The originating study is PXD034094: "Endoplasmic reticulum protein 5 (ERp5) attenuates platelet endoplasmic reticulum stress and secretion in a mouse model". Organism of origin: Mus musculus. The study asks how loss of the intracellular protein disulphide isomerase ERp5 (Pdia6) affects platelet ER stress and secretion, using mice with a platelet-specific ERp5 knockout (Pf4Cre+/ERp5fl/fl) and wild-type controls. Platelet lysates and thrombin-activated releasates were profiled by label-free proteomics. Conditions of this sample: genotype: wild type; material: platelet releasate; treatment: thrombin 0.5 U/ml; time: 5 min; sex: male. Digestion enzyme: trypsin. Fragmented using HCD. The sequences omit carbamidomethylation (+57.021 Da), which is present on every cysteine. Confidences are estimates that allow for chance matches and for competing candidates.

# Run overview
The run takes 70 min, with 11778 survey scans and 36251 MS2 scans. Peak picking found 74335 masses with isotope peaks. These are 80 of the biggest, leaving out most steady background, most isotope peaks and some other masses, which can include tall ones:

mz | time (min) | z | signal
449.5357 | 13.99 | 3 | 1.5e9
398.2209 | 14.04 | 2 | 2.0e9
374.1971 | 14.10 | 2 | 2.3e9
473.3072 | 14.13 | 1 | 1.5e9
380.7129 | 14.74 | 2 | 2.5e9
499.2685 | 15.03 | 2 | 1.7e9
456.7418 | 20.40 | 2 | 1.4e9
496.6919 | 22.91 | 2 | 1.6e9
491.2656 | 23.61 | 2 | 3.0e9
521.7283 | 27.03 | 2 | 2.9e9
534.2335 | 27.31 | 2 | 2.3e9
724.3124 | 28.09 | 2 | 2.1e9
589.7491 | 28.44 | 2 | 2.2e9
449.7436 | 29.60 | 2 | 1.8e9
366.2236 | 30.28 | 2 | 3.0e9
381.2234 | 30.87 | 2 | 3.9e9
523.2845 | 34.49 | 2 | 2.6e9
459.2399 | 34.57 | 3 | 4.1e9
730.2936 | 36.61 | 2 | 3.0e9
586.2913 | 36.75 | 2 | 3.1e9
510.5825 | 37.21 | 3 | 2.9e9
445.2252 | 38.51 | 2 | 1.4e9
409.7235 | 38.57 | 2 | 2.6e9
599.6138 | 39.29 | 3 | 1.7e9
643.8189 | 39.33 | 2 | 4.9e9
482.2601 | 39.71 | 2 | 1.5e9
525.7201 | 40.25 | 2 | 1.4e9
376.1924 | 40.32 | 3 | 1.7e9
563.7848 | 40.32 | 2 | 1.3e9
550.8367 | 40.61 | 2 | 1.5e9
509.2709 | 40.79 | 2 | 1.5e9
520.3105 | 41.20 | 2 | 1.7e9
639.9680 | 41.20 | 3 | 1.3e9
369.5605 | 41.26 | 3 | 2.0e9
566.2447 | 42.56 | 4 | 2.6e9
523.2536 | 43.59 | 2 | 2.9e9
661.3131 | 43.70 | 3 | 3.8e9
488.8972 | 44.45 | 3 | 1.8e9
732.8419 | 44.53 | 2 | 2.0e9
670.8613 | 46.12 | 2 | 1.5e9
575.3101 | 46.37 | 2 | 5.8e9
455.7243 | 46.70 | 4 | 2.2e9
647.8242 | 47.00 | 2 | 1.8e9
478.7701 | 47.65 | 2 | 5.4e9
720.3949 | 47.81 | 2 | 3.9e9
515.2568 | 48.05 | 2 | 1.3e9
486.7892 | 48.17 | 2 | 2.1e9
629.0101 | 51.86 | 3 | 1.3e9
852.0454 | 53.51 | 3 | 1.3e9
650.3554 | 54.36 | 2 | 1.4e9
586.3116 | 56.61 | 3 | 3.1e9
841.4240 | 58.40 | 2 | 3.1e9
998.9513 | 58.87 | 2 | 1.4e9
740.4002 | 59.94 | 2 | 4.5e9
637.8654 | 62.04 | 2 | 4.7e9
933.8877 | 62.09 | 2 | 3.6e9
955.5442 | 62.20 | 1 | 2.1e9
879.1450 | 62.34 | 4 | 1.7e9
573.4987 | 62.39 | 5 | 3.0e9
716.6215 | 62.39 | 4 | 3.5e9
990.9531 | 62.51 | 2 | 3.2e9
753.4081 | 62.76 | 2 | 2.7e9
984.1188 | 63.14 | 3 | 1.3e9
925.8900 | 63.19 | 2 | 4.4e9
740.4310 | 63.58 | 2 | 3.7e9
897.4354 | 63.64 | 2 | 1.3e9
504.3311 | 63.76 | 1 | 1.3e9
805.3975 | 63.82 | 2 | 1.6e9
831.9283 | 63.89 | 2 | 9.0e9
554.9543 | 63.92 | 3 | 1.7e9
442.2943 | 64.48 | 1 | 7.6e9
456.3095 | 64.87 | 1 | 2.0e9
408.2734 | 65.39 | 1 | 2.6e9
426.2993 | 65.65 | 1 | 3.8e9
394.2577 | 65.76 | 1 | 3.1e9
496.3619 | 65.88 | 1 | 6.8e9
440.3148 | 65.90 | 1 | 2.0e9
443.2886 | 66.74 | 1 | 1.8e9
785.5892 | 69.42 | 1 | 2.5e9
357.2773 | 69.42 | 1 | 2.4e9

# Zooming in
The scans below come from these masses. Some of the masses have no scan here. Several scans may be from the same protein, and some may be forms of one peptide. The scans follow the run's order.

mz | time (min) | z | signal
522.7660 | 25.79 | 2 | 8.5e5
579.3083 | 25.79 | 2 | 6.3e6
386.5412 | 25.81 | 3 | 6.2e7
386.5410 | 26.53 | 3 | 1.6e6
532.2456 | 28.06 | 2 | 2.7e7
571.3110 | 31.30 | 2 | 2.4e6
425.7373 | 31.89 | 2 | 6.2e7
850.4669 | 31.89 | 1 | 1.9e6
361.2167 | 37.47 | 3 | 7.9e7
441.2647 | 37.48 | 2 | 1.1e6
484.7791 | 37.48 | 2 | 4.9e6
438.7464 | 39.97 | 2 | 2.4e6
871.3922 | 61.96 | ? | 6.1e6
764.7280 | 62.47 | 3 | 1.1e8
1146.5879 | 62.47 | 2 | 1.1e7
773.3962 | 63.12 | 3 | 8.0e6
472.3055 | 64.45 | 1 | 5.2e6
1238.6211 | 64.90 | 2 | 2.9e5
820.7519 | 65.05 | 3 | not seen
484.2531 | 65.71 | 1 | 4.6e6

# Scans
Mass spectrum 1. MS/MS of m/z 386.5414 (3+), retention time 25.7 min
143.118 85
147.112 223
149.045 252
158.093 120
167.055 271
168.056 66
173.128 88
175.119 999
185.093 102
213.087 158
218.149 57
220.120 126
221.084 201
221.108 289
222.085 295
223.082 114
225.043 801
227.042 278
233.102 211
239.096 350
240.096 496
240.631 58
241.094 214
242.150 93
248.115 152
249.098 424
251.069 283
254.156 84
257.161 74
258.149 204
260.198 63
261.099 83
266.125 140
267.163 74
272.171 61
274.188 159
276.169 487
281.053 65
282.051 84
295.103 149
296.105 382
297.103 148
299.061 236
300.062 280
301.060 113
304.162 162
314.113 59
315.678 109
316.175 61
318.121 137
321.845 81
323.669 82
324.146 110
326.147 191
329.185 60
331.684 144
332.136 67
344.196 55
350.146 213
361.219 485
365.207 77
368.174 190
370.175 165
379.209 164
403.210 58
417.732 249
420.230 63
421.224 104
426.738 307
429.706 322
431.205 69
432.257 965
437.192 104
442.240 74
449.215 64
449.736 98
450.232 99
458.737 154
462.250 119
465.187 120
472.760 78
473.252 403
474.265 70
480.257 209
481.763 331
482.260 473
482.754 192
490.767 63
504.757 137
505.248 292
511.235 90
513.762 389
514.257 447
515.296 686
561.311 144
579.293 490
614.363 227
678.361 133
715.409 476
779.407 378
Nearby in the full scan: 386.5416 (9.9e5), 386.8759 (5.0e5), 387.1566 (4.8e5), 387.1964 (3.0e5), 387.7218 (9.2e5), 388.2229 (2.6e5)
Ions assigned: 175.119: y1 | 274.188: y2 | 361.219: y3 | 432.257: y4 | 579.293: y5 | 678.361: y6 | 779.407: y7 | 458.737: y8 2+ | 242.150: b2 | 379.209: b3 | 480.257: b4 | 240.631: b4 2+ | 158.093: y1-NH3 | 257.161: y2-NH3 | 344.196: y3-NH3 | 515.296: y5-CH4SO | 614.363: y6-CH4SO | 715.409: y7-CH4SO | 426.738: y8-CH4SO 2+ | 449.736: y8-H2O 2+ | 513.762: y9-H2O 2+ | 514.257: y9-NH3 2+ | 462.250: b4-H2O | 561.311: b5-H2O | 365.207: parent-CH4SO 3+
Potential peptides: {"IQHTVM(ox)ASVR": 0.99}
From: von Willebrand factor (Vwf, Q8CIZ8)

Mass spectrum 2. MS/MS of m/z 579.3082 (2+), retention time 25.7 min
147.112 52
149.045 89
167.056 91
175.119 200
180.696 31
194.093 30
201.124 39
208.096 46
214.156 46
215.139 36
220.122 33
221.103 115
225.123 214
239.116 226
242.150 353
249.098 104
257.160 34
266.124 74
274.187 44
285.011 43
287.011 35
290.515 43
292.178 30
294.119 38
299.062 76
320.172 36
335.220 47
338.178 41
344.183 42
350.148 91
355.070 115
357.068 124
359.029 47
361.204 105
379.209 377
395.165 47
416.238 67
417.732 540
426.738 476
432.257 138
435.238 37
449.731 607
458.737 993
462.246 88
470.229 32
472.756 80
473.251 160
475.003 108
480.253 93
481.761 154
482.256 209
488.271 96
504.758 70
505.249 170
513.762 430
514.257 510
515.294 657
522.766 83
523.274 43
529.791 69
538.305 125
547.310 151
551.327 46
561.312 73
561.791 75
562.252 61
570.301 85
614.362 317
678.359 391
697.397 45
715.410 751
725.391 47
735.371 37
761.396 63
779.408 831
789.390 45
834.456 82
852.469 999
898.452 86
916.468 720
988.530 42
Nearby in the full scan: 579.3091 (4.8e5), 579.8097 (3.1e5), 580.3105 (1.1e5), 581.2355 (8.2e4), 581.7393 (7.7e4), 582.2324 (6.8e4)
The same neutral mass as scan 1, in a different charge state and at about the same time. Shared peaks include that scan's b3, b4, y1, y2, y4, y6, y7 and y8 2+.
Ions assigned: 175.119: y1 | 274.187: y2 | 432.257: y4 | 678.359: y6 | 779.408: y7 | 916.468: y8 | 458.737: y8 2+ | 522.766: y9 2+ | 242.150: b2 | 379.209: b3 | 480.253: b4 | 257.160: y2-NH3 | 515.294: y5-CH4SO | 614.362: y6-CH4SO | 715.410: y7-CH4SO | 761.396: y7-H2O | 852.469: y8-CH4SO | 898.452: y8-H2O | 426.738: y8-CH4SO 2+ | 449.731: y8-H2O 2+ | 513.762: y9-H2O 2+ | 514.257: y9-NH3 2+ | 225.123: b2-NH3 | 462.246: b4-H2O | 561.312: b5-H2O | 214.156: a2 | 547.310: parent-CH4SO 2+ | 570.301: parent-H2O 2+ | 201.124: internal-TV | 221.103: internal-HT-H2O | 239.116: internal-HT | 266.124: internal-QH
Potential peptides: {"IQHTVM(ox)ASVR": 0.99}
From: von Willebrand factor (Vwf, Q8CIZ8)

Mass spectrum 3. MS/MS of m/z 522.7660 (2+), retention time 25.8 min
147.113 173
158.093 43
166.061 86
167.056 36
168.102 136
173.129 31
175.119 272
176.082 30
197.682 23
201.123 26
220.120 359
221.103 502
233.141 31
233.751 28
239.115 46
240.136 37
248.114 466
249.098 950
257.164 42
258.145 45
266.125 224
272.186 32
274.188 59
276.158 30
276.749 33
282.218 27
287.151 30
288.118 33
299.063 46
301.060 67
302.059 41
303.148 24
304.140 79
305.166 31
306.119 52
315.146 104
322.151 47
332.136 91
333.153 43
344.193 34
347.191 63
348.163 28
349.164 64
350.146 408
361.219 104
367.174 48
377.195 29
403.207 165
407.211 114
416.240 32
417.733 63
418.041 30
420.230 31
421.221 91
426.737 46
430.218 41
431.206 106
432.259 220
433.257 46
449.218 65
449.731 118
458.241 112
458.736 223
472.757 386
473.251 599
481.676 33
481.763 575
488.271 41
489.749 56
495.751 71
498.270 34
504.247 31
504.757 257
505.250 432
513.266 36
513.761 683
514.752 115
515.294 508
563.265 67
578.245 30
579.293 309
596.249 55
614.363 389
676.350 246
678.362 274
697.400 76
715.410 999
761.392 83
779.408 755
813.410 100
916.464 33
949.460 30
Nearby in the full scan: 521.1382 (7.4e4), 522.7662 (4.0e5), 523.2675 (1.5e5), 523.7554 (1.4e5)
Against scan 2, this peptide measures about 113.08 Da lighter. The two peak together, so the shorter may have broken off the longer in the ion source. Shared peaks include scan 2's y1, y2, y4, y6, y7, y8 and y8 2+. Shifted by that mass: scan 2's b3 to 266.125 (b2 here), b4 to 367.174 (b3 here).
Ions assigned: 175.119: y1 | 274.188: y2 | 361.219: y3 | 432.259: y4 | 579.293: y5 | 678.362: y6 | 779.408: y7 | 916.464: y8 | 458.736: y8 2+ | 266.125: b2 | 367.174: b3 | 158.093: y1-NH3 | 257.164: y2-NH3 | 344.193: y3-NH3 | 515.294: y5-CH4SO | 614.363: y6-CH4SO | 715.410: y7-CH4SO | 761.392: y7-H2O | 426.737: y8-CH4SO 2+ | 449.731: y8-H2O 2+ | 248.114: b2-H2O | 249.098: b2-NH3 | 349.164: b3-H2O | 350.146: b3-NH3 | 449.218: b4-NH3 | 596.249: b5-NH3 | 513.761: parent-H2O 2+ | 240.136: internal-ASV-H2O | 258.145: internal-ASV
Potential peptides: {"QHTVM(ox)ASVR": 0.99}
From: von Willebrand factor (Vwf, Q8CIZ8)

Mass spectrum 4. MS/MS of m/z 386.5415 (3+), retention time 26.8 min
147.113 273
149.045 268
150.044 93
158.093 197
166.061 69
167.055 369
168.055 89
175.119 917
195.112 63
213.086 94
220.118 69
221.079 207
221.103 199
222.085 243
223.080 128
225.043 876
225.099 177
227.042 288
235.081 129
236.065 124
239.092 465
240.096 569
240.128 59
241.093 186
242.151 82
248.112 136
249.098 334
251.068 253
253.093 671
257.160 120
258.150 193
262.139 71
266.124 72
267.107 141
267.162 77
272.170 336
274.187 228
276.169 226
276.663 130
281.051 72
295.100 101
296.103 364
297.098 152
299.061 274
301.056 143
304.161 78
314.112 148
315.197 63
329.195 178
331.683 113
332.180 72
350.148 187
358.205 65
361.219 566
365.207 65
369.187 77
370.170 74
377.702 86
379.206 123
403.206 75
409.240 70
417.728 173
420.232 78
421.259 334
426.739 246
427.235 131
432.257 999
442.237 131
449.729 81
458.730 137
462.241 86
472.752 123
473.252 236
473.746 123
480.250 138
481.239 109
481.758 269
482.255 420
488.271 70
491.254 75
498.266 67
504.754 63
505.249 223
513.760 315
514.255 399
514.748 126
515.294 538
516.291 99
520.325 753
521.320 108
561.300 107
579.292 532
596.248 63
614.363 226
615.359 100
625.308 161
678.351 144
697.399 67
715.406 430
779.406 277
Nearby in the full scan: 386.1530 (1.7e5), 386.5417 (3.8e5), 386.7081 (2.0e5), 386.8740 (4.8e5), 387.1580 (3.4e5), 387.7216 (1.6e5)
Same precursor as scan 1. Shared peaks include that scan's y1, y2, y3, y4, y5, y6, y7 and y8 2+.
Ions assigned: 175.119: y1 | 274.187: y2 | 361.219: y3 | 432.257: y4 | 579.292: y5 | 678.351: y6 | 779.406: y7 | 458.730: y8 2+ | 242.151: b2 | 379.206: b3 | 480.250: b4 | 158.093: y1-NH3 | 257.160: y2-NH3 | 515.294: y5-CH4SO | 614.363: y6-CH4SO | 715.406: y7-CH4SO | 426.739: y8-CH4SO 2+ | 449.729: y8-H2O 2+ | 513.760: y9-H2O 2+ | 514.255: y9-NH3 2+ | 462.241: b4-H2O | 365.207: parent-CH4SO 3+
Potential peptides: {"IQHTVM(ox)ASVR": 0.99}
From: von Willebrand factor (Vwf, Q8CIZ8)

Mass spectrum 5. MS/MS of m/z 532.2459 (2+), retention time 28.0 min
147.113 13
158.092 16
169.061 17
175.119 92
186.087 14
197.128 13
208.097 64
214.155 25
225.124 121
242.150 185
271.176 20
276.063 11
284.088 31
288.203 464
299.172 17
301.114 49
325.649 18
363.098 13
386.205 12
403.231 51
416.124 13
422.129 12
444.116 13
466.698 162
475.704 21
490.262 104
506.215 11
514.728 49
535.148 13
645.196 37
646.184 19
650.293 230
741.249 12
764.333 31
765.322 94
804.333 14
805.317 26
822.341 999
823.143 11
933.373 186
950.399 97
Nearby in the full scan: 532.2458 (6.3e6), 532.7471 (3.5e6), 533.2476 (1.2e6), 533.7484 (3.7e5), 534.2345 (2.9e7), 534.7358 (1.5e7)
Ions assigned: 175.119: y1 | 288.203: y2 | 403.231: y3 | 490.262: y4 | 650.293: y5 | 325.649: y5 2+ | 765.322: y6 | 822.341: y7 | 950.399: y8 | 475.704: y8 2+ | 242.150: b2 | 299.172: b3 | 158.092: y1-NH3 | 386.205: y3-NH3 | 804.333: y7-H2O | 805.317: y7-NH3 | 933.373: y8-NH3 | 466.698: y8-H2O 2+ | 225.124: b2-NH3 | 214.155: a2 | 271.176: a3 | 186.087: internal-QG | 276.063: internal-DC | 301.114: internal-QGD | 363.098: internal-DCS
Potential peptides: {"LQGDCSDLR": 0.99}
From: von Willebrand factor (Vwf, Q8CIZ8)

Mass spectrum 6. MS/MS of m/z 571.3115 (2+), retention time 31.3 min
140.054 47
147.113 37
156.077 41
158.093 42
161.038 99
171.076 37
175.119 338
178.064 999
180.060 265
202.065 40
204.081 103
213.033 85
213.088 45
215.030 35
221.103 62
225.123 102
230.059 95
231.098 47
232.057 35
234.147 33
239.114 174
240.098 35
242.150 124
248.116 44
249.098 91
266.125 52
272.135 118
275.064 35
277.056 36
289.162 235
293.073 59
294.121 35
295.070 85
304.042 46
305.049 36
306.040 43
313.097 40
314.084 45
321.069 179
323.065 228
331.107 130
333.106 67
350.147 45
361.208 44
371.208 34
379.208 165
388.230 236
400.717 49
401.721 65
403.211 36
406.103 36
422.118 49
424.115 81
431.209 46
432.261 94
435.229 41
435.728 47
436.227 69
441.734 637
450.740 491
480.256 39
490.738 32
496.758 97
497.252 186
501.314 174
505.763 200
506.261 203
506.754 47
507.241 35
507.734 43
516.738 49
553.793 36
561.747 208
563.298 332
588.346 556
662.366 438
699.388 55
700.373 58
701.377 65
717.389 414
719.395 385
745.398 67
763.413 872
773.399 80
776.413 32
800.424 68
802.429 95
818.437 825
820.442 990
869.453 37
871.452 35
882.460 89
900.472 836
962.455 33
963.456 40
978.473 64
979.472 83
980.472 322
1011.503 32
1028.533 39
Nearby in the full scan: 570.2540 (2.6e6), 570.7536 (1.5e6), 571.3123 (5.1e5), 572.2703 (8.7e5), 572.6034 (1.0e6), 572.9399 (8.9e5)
Compared with scan 2, the neutral mass is about 15.99 Da lighter. The peaks in common include scan 2's b2, b3, b4, y1 and y4. Moved by the same mass, divided by the ion's charge: scan 2's y6 to 662.366, y7 to 763.413, y8 to 900.472, y8 2+ to 450.740.
Ions assigned: 175.119: y1 | 432.261: y4 | 563.298: y5 | 662.366: y6 | 763.413: y7 | 900.472: y8 | 450.740: y8 2+ | 1028.533: y9 | 242.150: b2 | 379.208: b3 | 480.256: b4 | 158.093: y1-NH3 | 745.398: y7-H2O | 882.460: y8-H2O | 441.734: y8-H2O 2+ | 1011.503: y9-NH3 | 505.763: y9-H2O 2+ | 506.261: y9-NH3 2+ | 225.123: b2-NH3
Potential peptides: {"IQHTVMASVR": 0.99}
From: von Willebrand factor (Vwf, Q8CIZ8)
Likely interfering peptide: CCTESLVNR, charge 2, m/z 569.75; its peaks: 289.162: y2 | 321.069: b2 | 388.230: y3 | 422.118: b3 | 501.314: y4 | 588.346: y5 | 717.389: y6 | 818.437: y7 | 978.473: y8

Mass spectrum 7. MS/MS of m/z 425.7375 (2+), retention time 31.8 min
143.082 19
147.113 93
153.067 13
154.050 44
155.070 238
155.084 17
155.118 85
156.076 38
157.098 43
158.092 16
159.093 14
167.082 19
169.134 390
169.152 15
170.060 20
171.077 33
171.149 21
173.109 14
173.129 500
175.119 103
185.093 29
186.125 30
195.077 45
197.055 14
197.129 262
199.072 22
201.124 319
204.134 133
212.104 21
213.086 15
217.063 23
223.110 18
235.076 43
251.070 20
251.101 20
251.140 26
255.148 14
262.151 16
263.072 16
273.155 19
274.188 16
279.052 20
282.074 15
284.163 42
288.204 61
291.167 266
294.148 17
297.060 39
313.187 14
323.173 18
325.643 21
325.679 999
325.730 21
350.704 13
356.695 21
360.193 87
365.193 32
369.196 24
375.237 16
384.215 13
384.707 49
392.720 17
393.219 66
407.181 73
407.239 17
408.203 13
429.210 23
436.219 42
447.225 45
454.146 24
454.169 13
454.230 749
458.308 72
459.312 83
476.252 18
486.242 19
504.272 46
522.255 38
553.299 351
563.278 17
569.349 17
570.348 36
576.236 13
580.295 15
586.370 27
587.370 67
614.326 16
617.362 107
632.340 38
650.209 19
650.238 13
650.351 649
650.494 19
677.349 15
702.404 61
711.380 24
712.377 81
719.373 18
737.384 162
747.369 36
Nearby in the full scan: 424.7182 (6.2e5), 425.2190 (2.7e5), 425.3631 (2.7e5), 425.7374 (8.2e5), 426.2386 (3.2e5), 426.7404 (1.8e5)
Ions assigned: 147.113: y1 | 204.134: y2 | 291.167: y3 | 454.230: y4 | 553.299: y5 | 650.351: y6 | 325.679: y6 2+ | 737.384: y7 | 369.196: y7 2+ | 201.124: b2 | 186.125: y2-H2O | 273.155: y3-H2O | 436.219: y4-H2O | 632.340: y6-H2O | 719.373: y7-H2O | 360.193: y7-H2O 2+ | 173.129: a2 | 157.098: internal-SP-CO | 167.082: internal-SP-H2O | 169.134: internal-PV-CO | 185.093: internal-SP | 197.129: internal-PV | 223.110: internal-YS-CO | 251.101: internal-YS | 284.163: internal-SPV | 447.225: internal-SPVY
Potential peptides: {"LSPVYSGK": 0.99}
From: von Willebrand factor (Vwf, Q8CIZ8)

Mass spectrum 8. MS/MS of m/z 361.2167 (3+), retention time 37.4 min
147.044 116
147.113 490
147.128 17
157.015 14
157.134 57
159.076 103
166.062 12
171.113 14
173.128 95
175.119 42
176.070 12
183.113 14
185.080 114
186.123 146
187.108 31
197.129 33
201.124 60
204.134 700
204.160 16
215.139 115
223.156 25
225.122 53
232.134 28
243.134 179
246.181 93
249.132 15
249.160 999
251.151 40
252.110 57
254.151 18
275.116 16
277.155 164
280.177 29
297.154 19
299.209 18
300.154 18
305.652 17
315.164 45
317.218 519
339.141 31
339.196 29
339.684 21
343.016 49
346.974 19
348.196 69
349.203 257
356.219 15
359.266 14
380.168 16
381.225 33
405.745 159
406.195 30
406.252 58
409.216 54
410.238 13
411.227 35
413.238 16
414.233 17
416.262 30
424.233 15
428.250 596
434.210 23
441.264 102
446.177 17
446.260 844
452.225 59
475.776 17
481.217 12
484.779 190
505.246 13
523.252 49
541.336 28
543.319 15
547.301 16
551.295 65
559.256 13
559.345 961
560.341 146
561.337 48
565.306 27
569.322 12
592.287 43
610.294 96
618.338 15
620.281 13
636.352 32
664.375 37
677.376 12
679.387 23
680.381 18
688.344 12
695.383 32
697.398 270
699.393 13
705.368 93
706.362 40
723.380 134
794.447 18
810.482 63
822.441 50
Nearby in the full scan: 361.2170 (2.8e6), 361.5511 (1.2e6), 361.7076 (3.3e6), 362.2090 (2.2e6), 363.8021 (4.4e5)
Ions assigned: 147.113: y1 | 246.181: y2 | 359.266: y3 | 560.341: y5 | 697.398: y6 | 349.203: y6 2+ | 810.482: y7 | 405.745: y7 2+ | 441.264: y8 2+ | 484.779: y9 2+ | 201.124: b2 | 636.352: b6 | 723.380: b7 | 215.139: y4-NH3 2+ | 543.319: y5-NH3 | 679.387: y6-H2O | 475.776: y9-H2O 2+ | 183.113: b2-H2O | 254.151: b3-H2O | 618.338: b6-H2O | 705.368: b7-H2O | 173.128: a2 | 695.383: a7 | 297.154: internal-NSL-H2O | 315.164: internal-NSL | 339.141: internal-HNS | 409.216: internal-SALH | 414.233: internal-NSLV | 452.225: internal-LHNS
Potential peptides: {"LSALHNSLVK": 0.99}
From: von Willebrand factor (Vwf, Q8CIZ8)

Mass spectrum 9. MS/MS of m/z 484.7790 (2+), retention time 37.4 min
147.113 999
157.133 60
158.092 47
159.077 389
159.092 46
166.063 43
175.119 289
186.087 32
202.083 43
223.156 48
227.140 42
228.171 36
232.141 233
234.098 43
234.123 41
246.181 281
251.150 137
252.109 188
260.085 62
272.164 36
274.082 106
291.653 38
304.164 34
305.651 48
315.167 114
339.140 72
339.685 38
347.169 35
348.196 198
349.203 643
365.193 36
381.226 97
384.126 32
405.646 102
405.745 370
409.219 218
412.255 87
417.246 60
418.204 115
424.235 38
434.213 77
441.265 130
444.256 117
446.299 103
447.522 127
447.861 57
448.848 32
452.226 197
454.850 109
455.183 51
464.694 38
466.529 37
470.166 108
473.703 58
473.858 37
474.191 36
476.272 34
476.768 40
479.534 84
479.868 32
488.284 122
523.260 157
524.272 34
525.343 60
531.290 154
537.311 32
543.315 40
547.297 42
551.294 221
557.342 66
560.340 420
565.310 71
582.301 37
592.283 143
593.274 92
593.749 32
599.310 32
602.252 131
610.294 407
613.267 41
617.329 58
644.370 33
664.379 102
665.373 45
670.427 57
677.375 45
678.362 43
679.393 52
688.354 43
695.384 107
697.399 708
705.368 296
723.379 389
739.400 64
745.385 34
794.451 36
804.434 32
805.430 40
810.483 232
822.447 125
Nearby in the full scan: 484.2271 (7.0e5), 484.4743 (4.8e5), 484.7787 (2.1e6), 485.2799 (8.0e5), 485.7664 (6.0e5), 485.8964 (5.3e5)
Against scan 8, this peptide measures about 113.08 Da lighter. The two peak together, so the shorter may have broken off the longer in the ion source. Recurring here: scan 8's y1, y2, y5, y6, y6 2+, y7, y7 2+ and y8 2+. Moved by the same mass: that scan's b6 to 523.260 (b5 here), b7 to 610.294 (b6 here).
Ions assigned: 147.113: y1 | 246.181: y2 | 446.299: y4 | 560.340: y5 | 697.399: y6 | 349.203: y6 2+ | 810.483: y7 | 405.745: y7 2+ | 441.265: y8 2+ | 159.077: b2 | 272.164: b3 | 409.219: b4 | 523.260: b5 | 610.294: b6 | 305.651: b6 2+ | 723.379: b7 | 822.447: b8 | 228.171: y2-H2O | 543.315: y5-NH3 | 679.393: y6-H2O | 592.283: b6-H2O | 705.368: b7-H2O | 804.434: b8-H2O | 381.226: a4 | 582.301: a6 | 695.384: a7 | 794.451: a8 | 476.272: parent-NH3 2+ | 202.083: internal-NS | 223.156: internal-LH-CO | 251.150: internal-LH | 252.109: internal-HN | 315.167: internal-NSL | 339.140: internal-HNS | 365.193: internal-LHN | 452.226: internal-LHNS
Potential peptides: {"SALHNSLVK": 0.99}
From: von Willebrand factor (Vwf, Q8CIZ8)

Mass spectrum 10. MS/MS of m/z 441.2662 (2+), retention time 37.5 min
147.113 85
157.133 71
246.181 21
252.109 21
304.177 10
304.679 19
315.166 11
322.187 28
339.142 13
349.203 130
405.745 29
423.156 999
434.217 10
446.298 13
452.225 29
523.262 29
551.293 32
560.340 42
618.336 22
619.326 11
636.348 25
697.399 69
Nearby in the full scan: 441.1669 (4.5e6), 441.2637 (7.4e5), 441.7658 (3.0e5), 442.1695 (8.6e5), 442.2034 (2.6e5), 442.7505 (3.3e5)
Relative to scan 9, this peptide measures about 87.03 Da lighter. The two peak together, so the shorter may have broken off the longer in the ion source. The peaks in common include scan 9's y1, y2, y4, y5, y6, y6 2+ and y7 2+. Shifted by that mass: that scan's b4 to 322.187 (b3 here), b6 to 523.262 (b5 here), b7 to 636.348 (b6 here).
Ions assigned: 147.113: y1 | 246.181: y2 | 446.298: y4 | 560.340: y5 | 697.399: y6 | 349.203: y6 2+ | 405.745: y7 2+ | 322.187: b3 | 523.262: b5 | 636.348: b6 | 304.177: b3-H2O | 618.336: b6-H2O | 157.133: a2 | 315.166: internal-NSL | 339.142: internal-HNS | 452.225: internal-LHNS
Potential peptides: {"ALHNSLVK": 0.90}
From: von Willebrand factor (Vwf, Q8CIZ8)

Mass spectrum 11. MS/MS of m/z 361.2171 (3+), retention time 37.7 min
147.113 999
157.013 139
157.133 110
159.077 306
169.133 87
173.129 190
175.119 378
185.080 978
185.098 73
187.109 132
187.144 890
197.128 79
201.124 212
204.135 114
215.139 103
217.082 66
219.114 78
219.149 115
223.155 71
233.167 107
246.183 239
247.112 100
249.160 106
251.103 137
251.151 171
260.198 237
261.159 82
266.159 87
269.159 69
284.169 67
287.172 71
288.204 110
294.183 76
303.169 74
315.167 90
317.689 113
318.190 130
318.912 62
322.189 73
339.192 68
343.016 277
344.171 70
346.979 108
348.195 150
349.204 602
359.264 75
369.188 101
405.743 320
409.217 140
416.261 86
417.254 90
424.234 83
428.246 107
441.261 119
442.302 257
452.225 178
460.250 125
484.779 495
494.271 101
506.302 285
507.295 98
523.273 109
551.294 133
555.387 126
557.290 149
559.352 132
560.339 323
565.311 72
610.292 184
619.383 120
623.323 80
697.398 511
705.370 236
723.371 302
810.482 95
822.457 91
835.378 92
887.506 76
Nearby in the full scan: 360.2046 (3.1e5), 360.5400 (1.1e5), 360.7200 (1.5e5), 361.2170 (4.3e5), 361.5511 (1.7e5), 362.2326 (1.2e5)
Same precursor as scan 8 and at about the same time. Recurring here: that scan's y3, y5, y6, y6 2+, y7, y7 2+, y8 2+ and y9 2+.
Ions assigned: 147.113: y1 | 246.183: y2 | 359.264: y3 | 560.339: y5 | 697.398: y6 | 349.204: y6 2+ | 810.482: y7 | 405.743: y7 2+ | 441.261: y8 2+ | 484.779: y9 2+ | 201.124: b2 | 723.371: b7 | 215.139: y4-NH3 2+ | 705.370: b7-H2O | 173.129: a2 | 315.167: internal-NSL | 322.189: internal-ALH | 409.217: internal-SALH | 452.225: internal-LHNS
Potential peptides: {"LSALHNSLVK": 0.99}
From: von Willebrand factor (Vwf, Q8CIZ8)

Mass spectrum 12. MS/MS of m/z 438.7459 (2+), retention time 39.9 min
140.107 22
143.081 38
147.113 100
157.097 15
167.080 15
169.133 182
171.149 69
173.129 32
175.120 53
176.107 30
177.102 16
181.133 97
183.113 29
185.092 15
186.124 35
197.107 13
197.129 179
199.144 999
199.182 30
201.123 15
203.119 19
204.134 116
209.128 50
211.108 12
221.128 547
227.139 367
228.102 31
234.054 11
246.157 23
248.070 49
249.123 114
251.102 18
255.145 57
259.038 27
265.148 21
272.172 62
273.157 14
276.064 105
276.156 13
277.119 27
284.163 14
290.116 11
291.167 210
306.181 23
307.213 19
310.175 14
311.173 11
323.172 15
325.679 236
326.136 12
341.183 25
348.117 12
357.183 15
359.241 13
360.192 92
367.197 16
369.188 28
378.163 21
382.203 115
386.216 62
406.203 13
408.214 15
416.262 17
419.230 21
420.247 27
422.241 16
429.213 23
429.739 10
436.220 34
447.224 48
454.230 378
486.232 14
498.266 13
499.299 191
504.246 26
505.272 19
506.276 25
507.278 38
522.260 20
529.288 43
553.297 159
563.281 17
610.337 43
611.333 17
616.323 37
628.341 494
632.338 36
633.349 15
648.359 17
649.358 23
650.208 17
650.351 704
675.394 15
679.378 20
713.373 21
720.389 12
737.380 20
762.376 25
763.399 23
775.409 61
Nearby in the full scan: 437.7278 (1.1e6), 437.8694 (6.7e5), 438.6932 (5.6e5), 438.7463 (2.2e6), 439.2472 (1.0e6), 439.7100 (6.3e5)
Against scan 7, this peptide measures about 26.02 Da heavier. Recurring here: that scan's y1, y2, y3, y4, y5, y6, y6 2+ and y7. Shifted by that mass: scan 7's b2 to 227.139.
Ions assigned: 147.113: y1 | 204.134: y2 | 291.167: y3 | 454.230: y4 | 553.297: y5 | 650.351: y6 | 325.679: y6 2+ | 737.380: y7 | 140.107: b1 | 227.139: b2 | 186.124: y2-H2O | 273.157: y3-H2O | 436.220: y4-H2O | 632.338: y6-H2O | 360.192: y7-H2O 2+ | 209.128: b2-H2O | 306.181: b3-H2O | 199.144: a2 | 429.739: parent-H2O 2+ | 157.097: internal-SP-CO | 167.080: internal-SP-H2O | 169.133: internal-PV-CO | 185.092: internal-SP | 197.129: internal-PV | 251.102: internal-YS | 284.163: internal-SPV | 447.224: internal-SPVY | 504.246: internal-PVYSG
Potential peptides: {"(+26)-LSPVYSGK": 0.75, "another sequence or form": 0.25}
From: von Willebrand factor (Vwf, Q8CIZ8), if the peptide is right

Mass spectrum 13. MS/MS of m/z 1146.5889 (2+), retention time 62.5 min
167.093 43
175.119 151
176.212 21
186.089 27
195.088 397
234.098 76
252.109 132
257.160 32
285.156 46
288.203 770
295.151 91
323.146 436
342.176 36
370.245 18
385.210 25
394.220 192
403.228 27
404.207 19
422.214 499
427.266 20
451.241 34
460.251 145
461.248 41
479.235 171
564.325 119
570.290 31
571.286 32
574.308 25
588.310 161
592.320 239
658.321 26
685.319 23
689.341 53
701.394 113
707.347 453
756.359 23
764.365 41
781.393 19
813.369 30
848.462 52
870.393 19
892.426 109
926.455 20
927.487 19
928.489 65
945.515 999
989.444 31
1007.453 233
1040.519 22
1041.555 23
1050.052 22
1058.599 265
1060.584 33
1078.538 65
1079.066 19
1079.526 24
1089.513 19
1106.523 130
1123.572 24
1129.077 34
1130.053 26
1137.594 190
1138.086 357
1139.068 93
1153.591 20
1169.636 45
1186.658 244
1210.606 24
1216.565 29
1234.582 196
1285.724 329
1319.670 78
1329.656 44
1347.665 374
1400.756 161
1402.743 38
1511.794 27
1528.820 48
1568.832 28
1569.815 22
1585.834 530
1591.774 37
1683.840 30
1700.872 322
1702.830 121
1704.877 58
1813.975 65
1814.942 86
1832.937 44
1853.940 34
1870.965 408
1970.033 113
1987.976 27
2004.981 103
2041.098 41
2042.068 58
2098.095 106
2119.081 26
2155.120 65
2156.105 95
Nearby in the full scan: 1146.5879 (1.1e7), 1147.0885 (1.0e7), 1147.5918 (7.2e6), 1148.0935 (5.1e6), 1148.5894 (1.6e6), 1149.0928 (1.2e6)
Ions assigned: 175.119: y1 | 288.203: y2 | 403.228: y3 | 460.251: y4 | 588.310: y5 | 701.394: y6 | 848.462: y7 | 945.515: y8 | 1058.599: y9 | 1186.658: y10 | 1285.724: y11 | 1400.756: y12 | 1528.820: y13 | 1585.834: y14 | 1700.872: y15 | 1870.965: y17 | 1970.033: y18 | 2098.095: y20 | 2155.120: y21 | 195.088: b2 | 252.109: b3 | 323.146: b4 | 422.214: b5 | 479.235: b6 | 592.320: b7 | 707.347: b8 | 764.365: b9 | 892.426: b10 | 1007.453: b11 | 1106.523: b12 | 1234.582: b13 | 1347.665: b14 | 1591.774: b16 | 1704.877: b17 | 1832.937: b18 | 2004.981: b20 | 571.286: y5-NH3 | 928.489: y8-NH3 | 1169.636: y10-NH3 | 1511.794: y13-NH3 | 1683.840: y15-NH3 | 1853.940: y17-NH3 | 234.098: b3-H2O | 404.207: b5-H2O | 574.308: b7-H2O | 689.341: b8-H2O | 989.444: b11-H2O | 1216.565: b13-H2O | 1329.656: b14-H2O | 167.093: a2 | 295.151: a4 | 394.220: a5 | 451.241: a6 | 564.325: a7 | 1319.670: a14 | 1137.594: parent-H2O 2+ | 1138.086: parent-NH3 2+ | 186.089: internal-GQ | 285.156: internal-GGAV | 385.210: internal-VGID | 658.321: internal-PFLQGD
Potential peptides: {"HGGAVGIDGQDVQLPFLQGDLR": 0.99}
From: von Willebrand factor (Vwf, Q8CIZ8)

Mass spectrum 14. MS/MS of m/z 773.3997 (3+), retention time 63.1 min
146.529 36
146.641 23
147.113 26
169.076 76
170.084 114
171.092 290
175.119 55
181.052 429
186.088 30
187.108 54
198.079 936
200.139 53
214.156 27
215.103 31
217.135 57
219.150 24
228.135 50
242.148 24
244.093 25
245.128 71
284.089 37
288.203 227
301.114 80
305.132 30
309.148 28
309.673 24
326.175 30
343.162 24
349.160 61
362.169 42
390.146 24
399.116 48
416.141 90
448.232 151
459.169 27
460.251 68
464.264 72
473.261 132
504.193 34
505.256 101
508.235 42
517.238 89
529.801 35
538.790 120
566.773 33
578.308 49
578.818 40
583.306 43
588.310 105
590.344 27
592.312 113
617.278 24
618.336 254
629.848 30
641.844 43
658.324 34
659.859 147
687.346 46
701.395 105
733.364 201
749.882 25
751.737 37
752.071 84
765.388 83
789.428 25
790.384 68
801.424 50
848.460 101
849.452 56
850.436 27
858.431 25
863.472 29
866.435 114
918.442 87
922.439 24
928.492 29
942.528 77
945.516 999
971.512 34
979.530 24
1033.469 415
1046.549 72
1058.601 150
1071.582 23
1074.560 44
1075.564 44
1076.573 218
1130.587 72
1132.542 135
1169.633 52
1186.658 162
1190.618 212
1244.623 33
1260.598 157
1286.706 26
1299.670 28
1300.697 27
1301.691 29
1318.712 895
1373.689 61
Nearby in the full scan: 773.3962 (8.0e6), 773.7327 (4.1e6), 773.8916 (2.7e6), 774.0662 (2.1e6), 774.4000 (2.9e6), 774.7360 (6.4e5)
Ions assigned: 175.119: y1 | 288.203: y2 | 460.251: y4 | 588.310: y5 | 701.395: y6 | 848.460: y7 | 945.516: y8 | 473.261: y8 2+ | 1058.601: y9 | 529.801: y9 2+ | 1186.658: y10 | 349.160: b4 | 448.232: b5 | 505.256: b6 | 618.336: b7 | 309.673: b7 2+ | 733.364: b8 | 790.384: b9 | 918.442: b10 | 1033.469: b11 | 517.238: b11 2+ | 1132.542: b12 | 566.773: b12 2+ | 1260.598: b13 | 1373.689: b14 | 687.346: b14 2+ | 928.492: y8-NH3 | 1169.633: y10-NH3 | 508.235: b11-H2O 2+ | 590.344: a7 | 186.088: internal-GQ | 187.108: internal-DV-CO | 200.139: internal-VQ-CO | 214.156: internal-QL-CO | 215.103: internal-DV | 217.135: internal-PF-CO | 228.135: internal-VQ | 242.148: internal-QL | 244.093: internal-QD | 245.128: internal-PF | 301.114: internal-DGQ | 343.162: internal-QDV | 416.141: internal-DGQD | 658.324: internal-PFLQGD
Potential peptides: {"(+26)-HGGAVGIDGQDVQLPFLQGDLR": 0.40, "another sequence or form": 0.60}
From: von Willebrand factor (Vwf, Q8CIZ8), if the peptide is right

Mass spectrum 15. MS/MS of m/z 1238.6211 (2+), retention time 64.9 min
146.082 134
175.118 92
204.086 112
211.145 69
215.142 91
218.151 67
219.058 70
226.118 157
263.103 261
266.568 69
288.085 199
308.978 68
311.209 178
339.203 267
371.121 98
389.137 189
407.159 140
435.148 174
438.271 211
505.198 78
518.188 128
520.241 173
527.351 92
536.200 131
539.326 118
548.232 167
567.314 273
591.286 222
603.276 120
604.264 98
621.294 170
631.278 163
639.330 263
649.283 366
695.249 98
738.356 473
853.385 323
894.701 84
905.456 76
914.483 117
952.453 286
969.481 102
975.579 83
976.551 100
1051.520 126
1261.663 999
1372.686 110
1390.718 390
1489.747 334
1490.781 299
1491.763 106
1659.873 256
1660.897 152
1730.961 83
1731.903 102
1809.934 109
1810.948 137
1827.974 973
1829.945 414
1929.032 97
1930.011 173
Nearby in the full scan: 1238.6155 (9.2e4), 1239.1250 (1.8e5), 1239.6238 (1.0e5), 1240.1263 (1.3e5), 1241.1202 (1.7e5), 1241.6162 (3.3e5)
Ions assigned: 591.286: y5 | 738.356: y6 | 853.385: y7 | 952.453: y8 | 1051.520: y9 | 1261.663: y11 | 1390.718: y12 | 1489.747: y13 | 1659.873: y15 | 1827.974: y17 | 914.483: y17 2+ | 1929.032: y18 | 288.085: b3 | 435.148: b4 | 548.232: b5 | 649.283: b6 | 1372.686: y12-H2O | 1809.934: y17-H2O | 1810.948: y17-NH3 | 631.278: b6-H2O | 969.481: b10-H2O | 407.159: a4 | 520.241: a5 | 211.145: internal-PL | 226.118: internal-PAG | 263.103: internal-DF | 339.203: internal-PAGL | 438.271: internal-PAGLV | 567.314: internal-PAGLVE
Potential peptides: {"GDDFLTPAGLVEPLVVDFGNAW(ox)K": 0.70, "another sequence or form": 0.30}
From: von Willebrand factor (Vwf, Q8CIZ8), if the peptide is right

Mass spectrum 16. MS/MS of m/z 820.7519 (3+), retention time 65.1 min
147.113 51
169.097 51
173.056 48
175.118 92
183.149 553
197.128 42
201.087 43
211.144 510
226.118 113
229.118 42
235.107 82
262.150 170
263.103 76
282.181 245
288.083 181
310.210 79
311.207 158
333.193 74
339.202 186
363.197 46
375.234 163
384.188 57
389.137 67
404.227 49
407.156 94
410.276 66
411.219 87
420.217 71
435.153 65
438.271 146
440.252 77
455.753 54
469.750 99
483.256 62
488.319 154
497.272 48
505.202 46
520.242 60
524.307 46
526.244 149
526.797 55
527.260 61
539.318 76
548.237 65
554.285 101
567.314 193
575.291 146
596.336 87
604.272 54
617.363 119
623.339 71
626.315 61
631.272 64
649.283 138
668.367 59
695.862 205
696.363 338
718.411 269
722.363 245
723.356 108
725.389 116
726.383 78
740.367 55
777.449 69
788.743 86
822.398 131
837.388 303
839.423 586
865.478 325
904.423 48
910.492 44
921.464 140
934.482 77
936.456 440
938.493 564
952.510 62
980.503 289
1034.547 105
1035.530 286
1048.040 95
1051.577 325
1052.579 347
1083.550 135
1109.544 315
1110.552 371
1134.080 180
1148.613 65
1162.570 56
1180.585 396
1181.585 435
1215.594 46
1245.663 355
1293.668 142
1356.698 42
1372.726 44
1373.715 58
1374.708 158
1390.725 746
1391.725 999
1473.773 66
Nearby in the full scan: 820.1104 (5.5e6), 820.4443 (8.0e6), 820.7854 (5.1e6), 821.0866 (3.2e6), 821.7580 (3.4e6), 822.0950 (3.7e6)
Ions assigned: 147.113: y1 | 333.193: y2 | 404.227: y3 | 575.291: y5 | 722.363: y6 | 837.388: y7 | 936.456: y8 | 1035.530: y9 | 1148.613: y10 | 1245.663: y11 | 623.339: y11 2+ | 1374.708: y12 | 1473.773: y13 | 173.056: b2 | 288.083: b3 | 435.153: b4 | 548.237: b5 | 649.283: b6 | 1215.594: b12 | 1356.698: y12-H2O | 631.272: b6-H2O | 407.156: a4 | 520.242: a5
Potential peptides: {"GDDFLTPAGLVEPLVVDFGNAWK": 0.99}
From: von Willebrand factor (Vwf, Q8CIZ8)

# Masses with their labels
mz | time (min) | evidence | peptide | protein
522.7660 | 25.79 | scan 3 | QHTVM(ox)ASVR | Vwf
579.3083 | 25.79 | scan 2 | IQHTVM(ox)ASVR | Vwf
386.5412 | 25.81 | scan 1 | IQHTVM(ox)ASVR | Vwf
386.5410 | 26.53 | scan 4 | IQHTVM(ox)ASVR | Vwf
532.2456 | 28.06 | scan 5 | LQGDCSDLR | Vwf
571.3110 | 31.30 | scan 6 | IQHTVMASVR | Vwf
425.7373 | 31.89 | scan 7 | LSPVYSGK | Vwf
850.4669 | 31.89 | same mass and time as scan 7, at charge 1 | LSPVYSGK | Vwf
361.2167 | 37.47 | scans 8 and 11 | LSALHNSLVK | Vwf
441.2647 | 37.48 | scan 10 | ALHNSLVK | Vwf
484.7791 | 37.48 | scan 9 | SALHNSLVK | Vwf
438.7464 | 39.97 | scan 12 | (+26)-LSPVYSGK (uncertain) | Vwf, if the peptide is right
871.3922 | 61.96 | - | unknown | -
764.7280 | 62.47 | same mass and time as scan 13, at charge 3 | HGGAVGIDGQDVQLPFLQGDLR | Vwf
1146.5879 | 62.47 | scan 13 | HGGAVGIDGQDVQLPFLQGDLR | Vwf
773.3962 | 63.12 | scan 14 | (+26)-HGGAVGIDGQDVQLPFLQGDLR (only a guess) | Vwf, if the peptide is right
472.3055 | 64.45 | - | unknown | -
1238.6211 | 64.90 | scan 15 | GDDFLTPAGLVEPLVVDFGNAW(ox)K (uncertain) | Vwf, if the peptide is right
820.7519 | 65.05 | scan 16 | GDDFLTPAGLVEPLVVDFGNAWK | Vwf
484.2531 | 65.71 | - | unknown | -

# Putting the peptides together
- Scans 1, 2, 3, 4, 5, 6, 7, 8, 9, 10, 11, 13 and 16: 9 peptides of von Willebrand factor (Vwf, Q8CIZ8). These scans cover residues 448-457, 460-491, 512-519 and 532-563 of its 2813 residues. Scans 12, 14 and 15 may belong here too.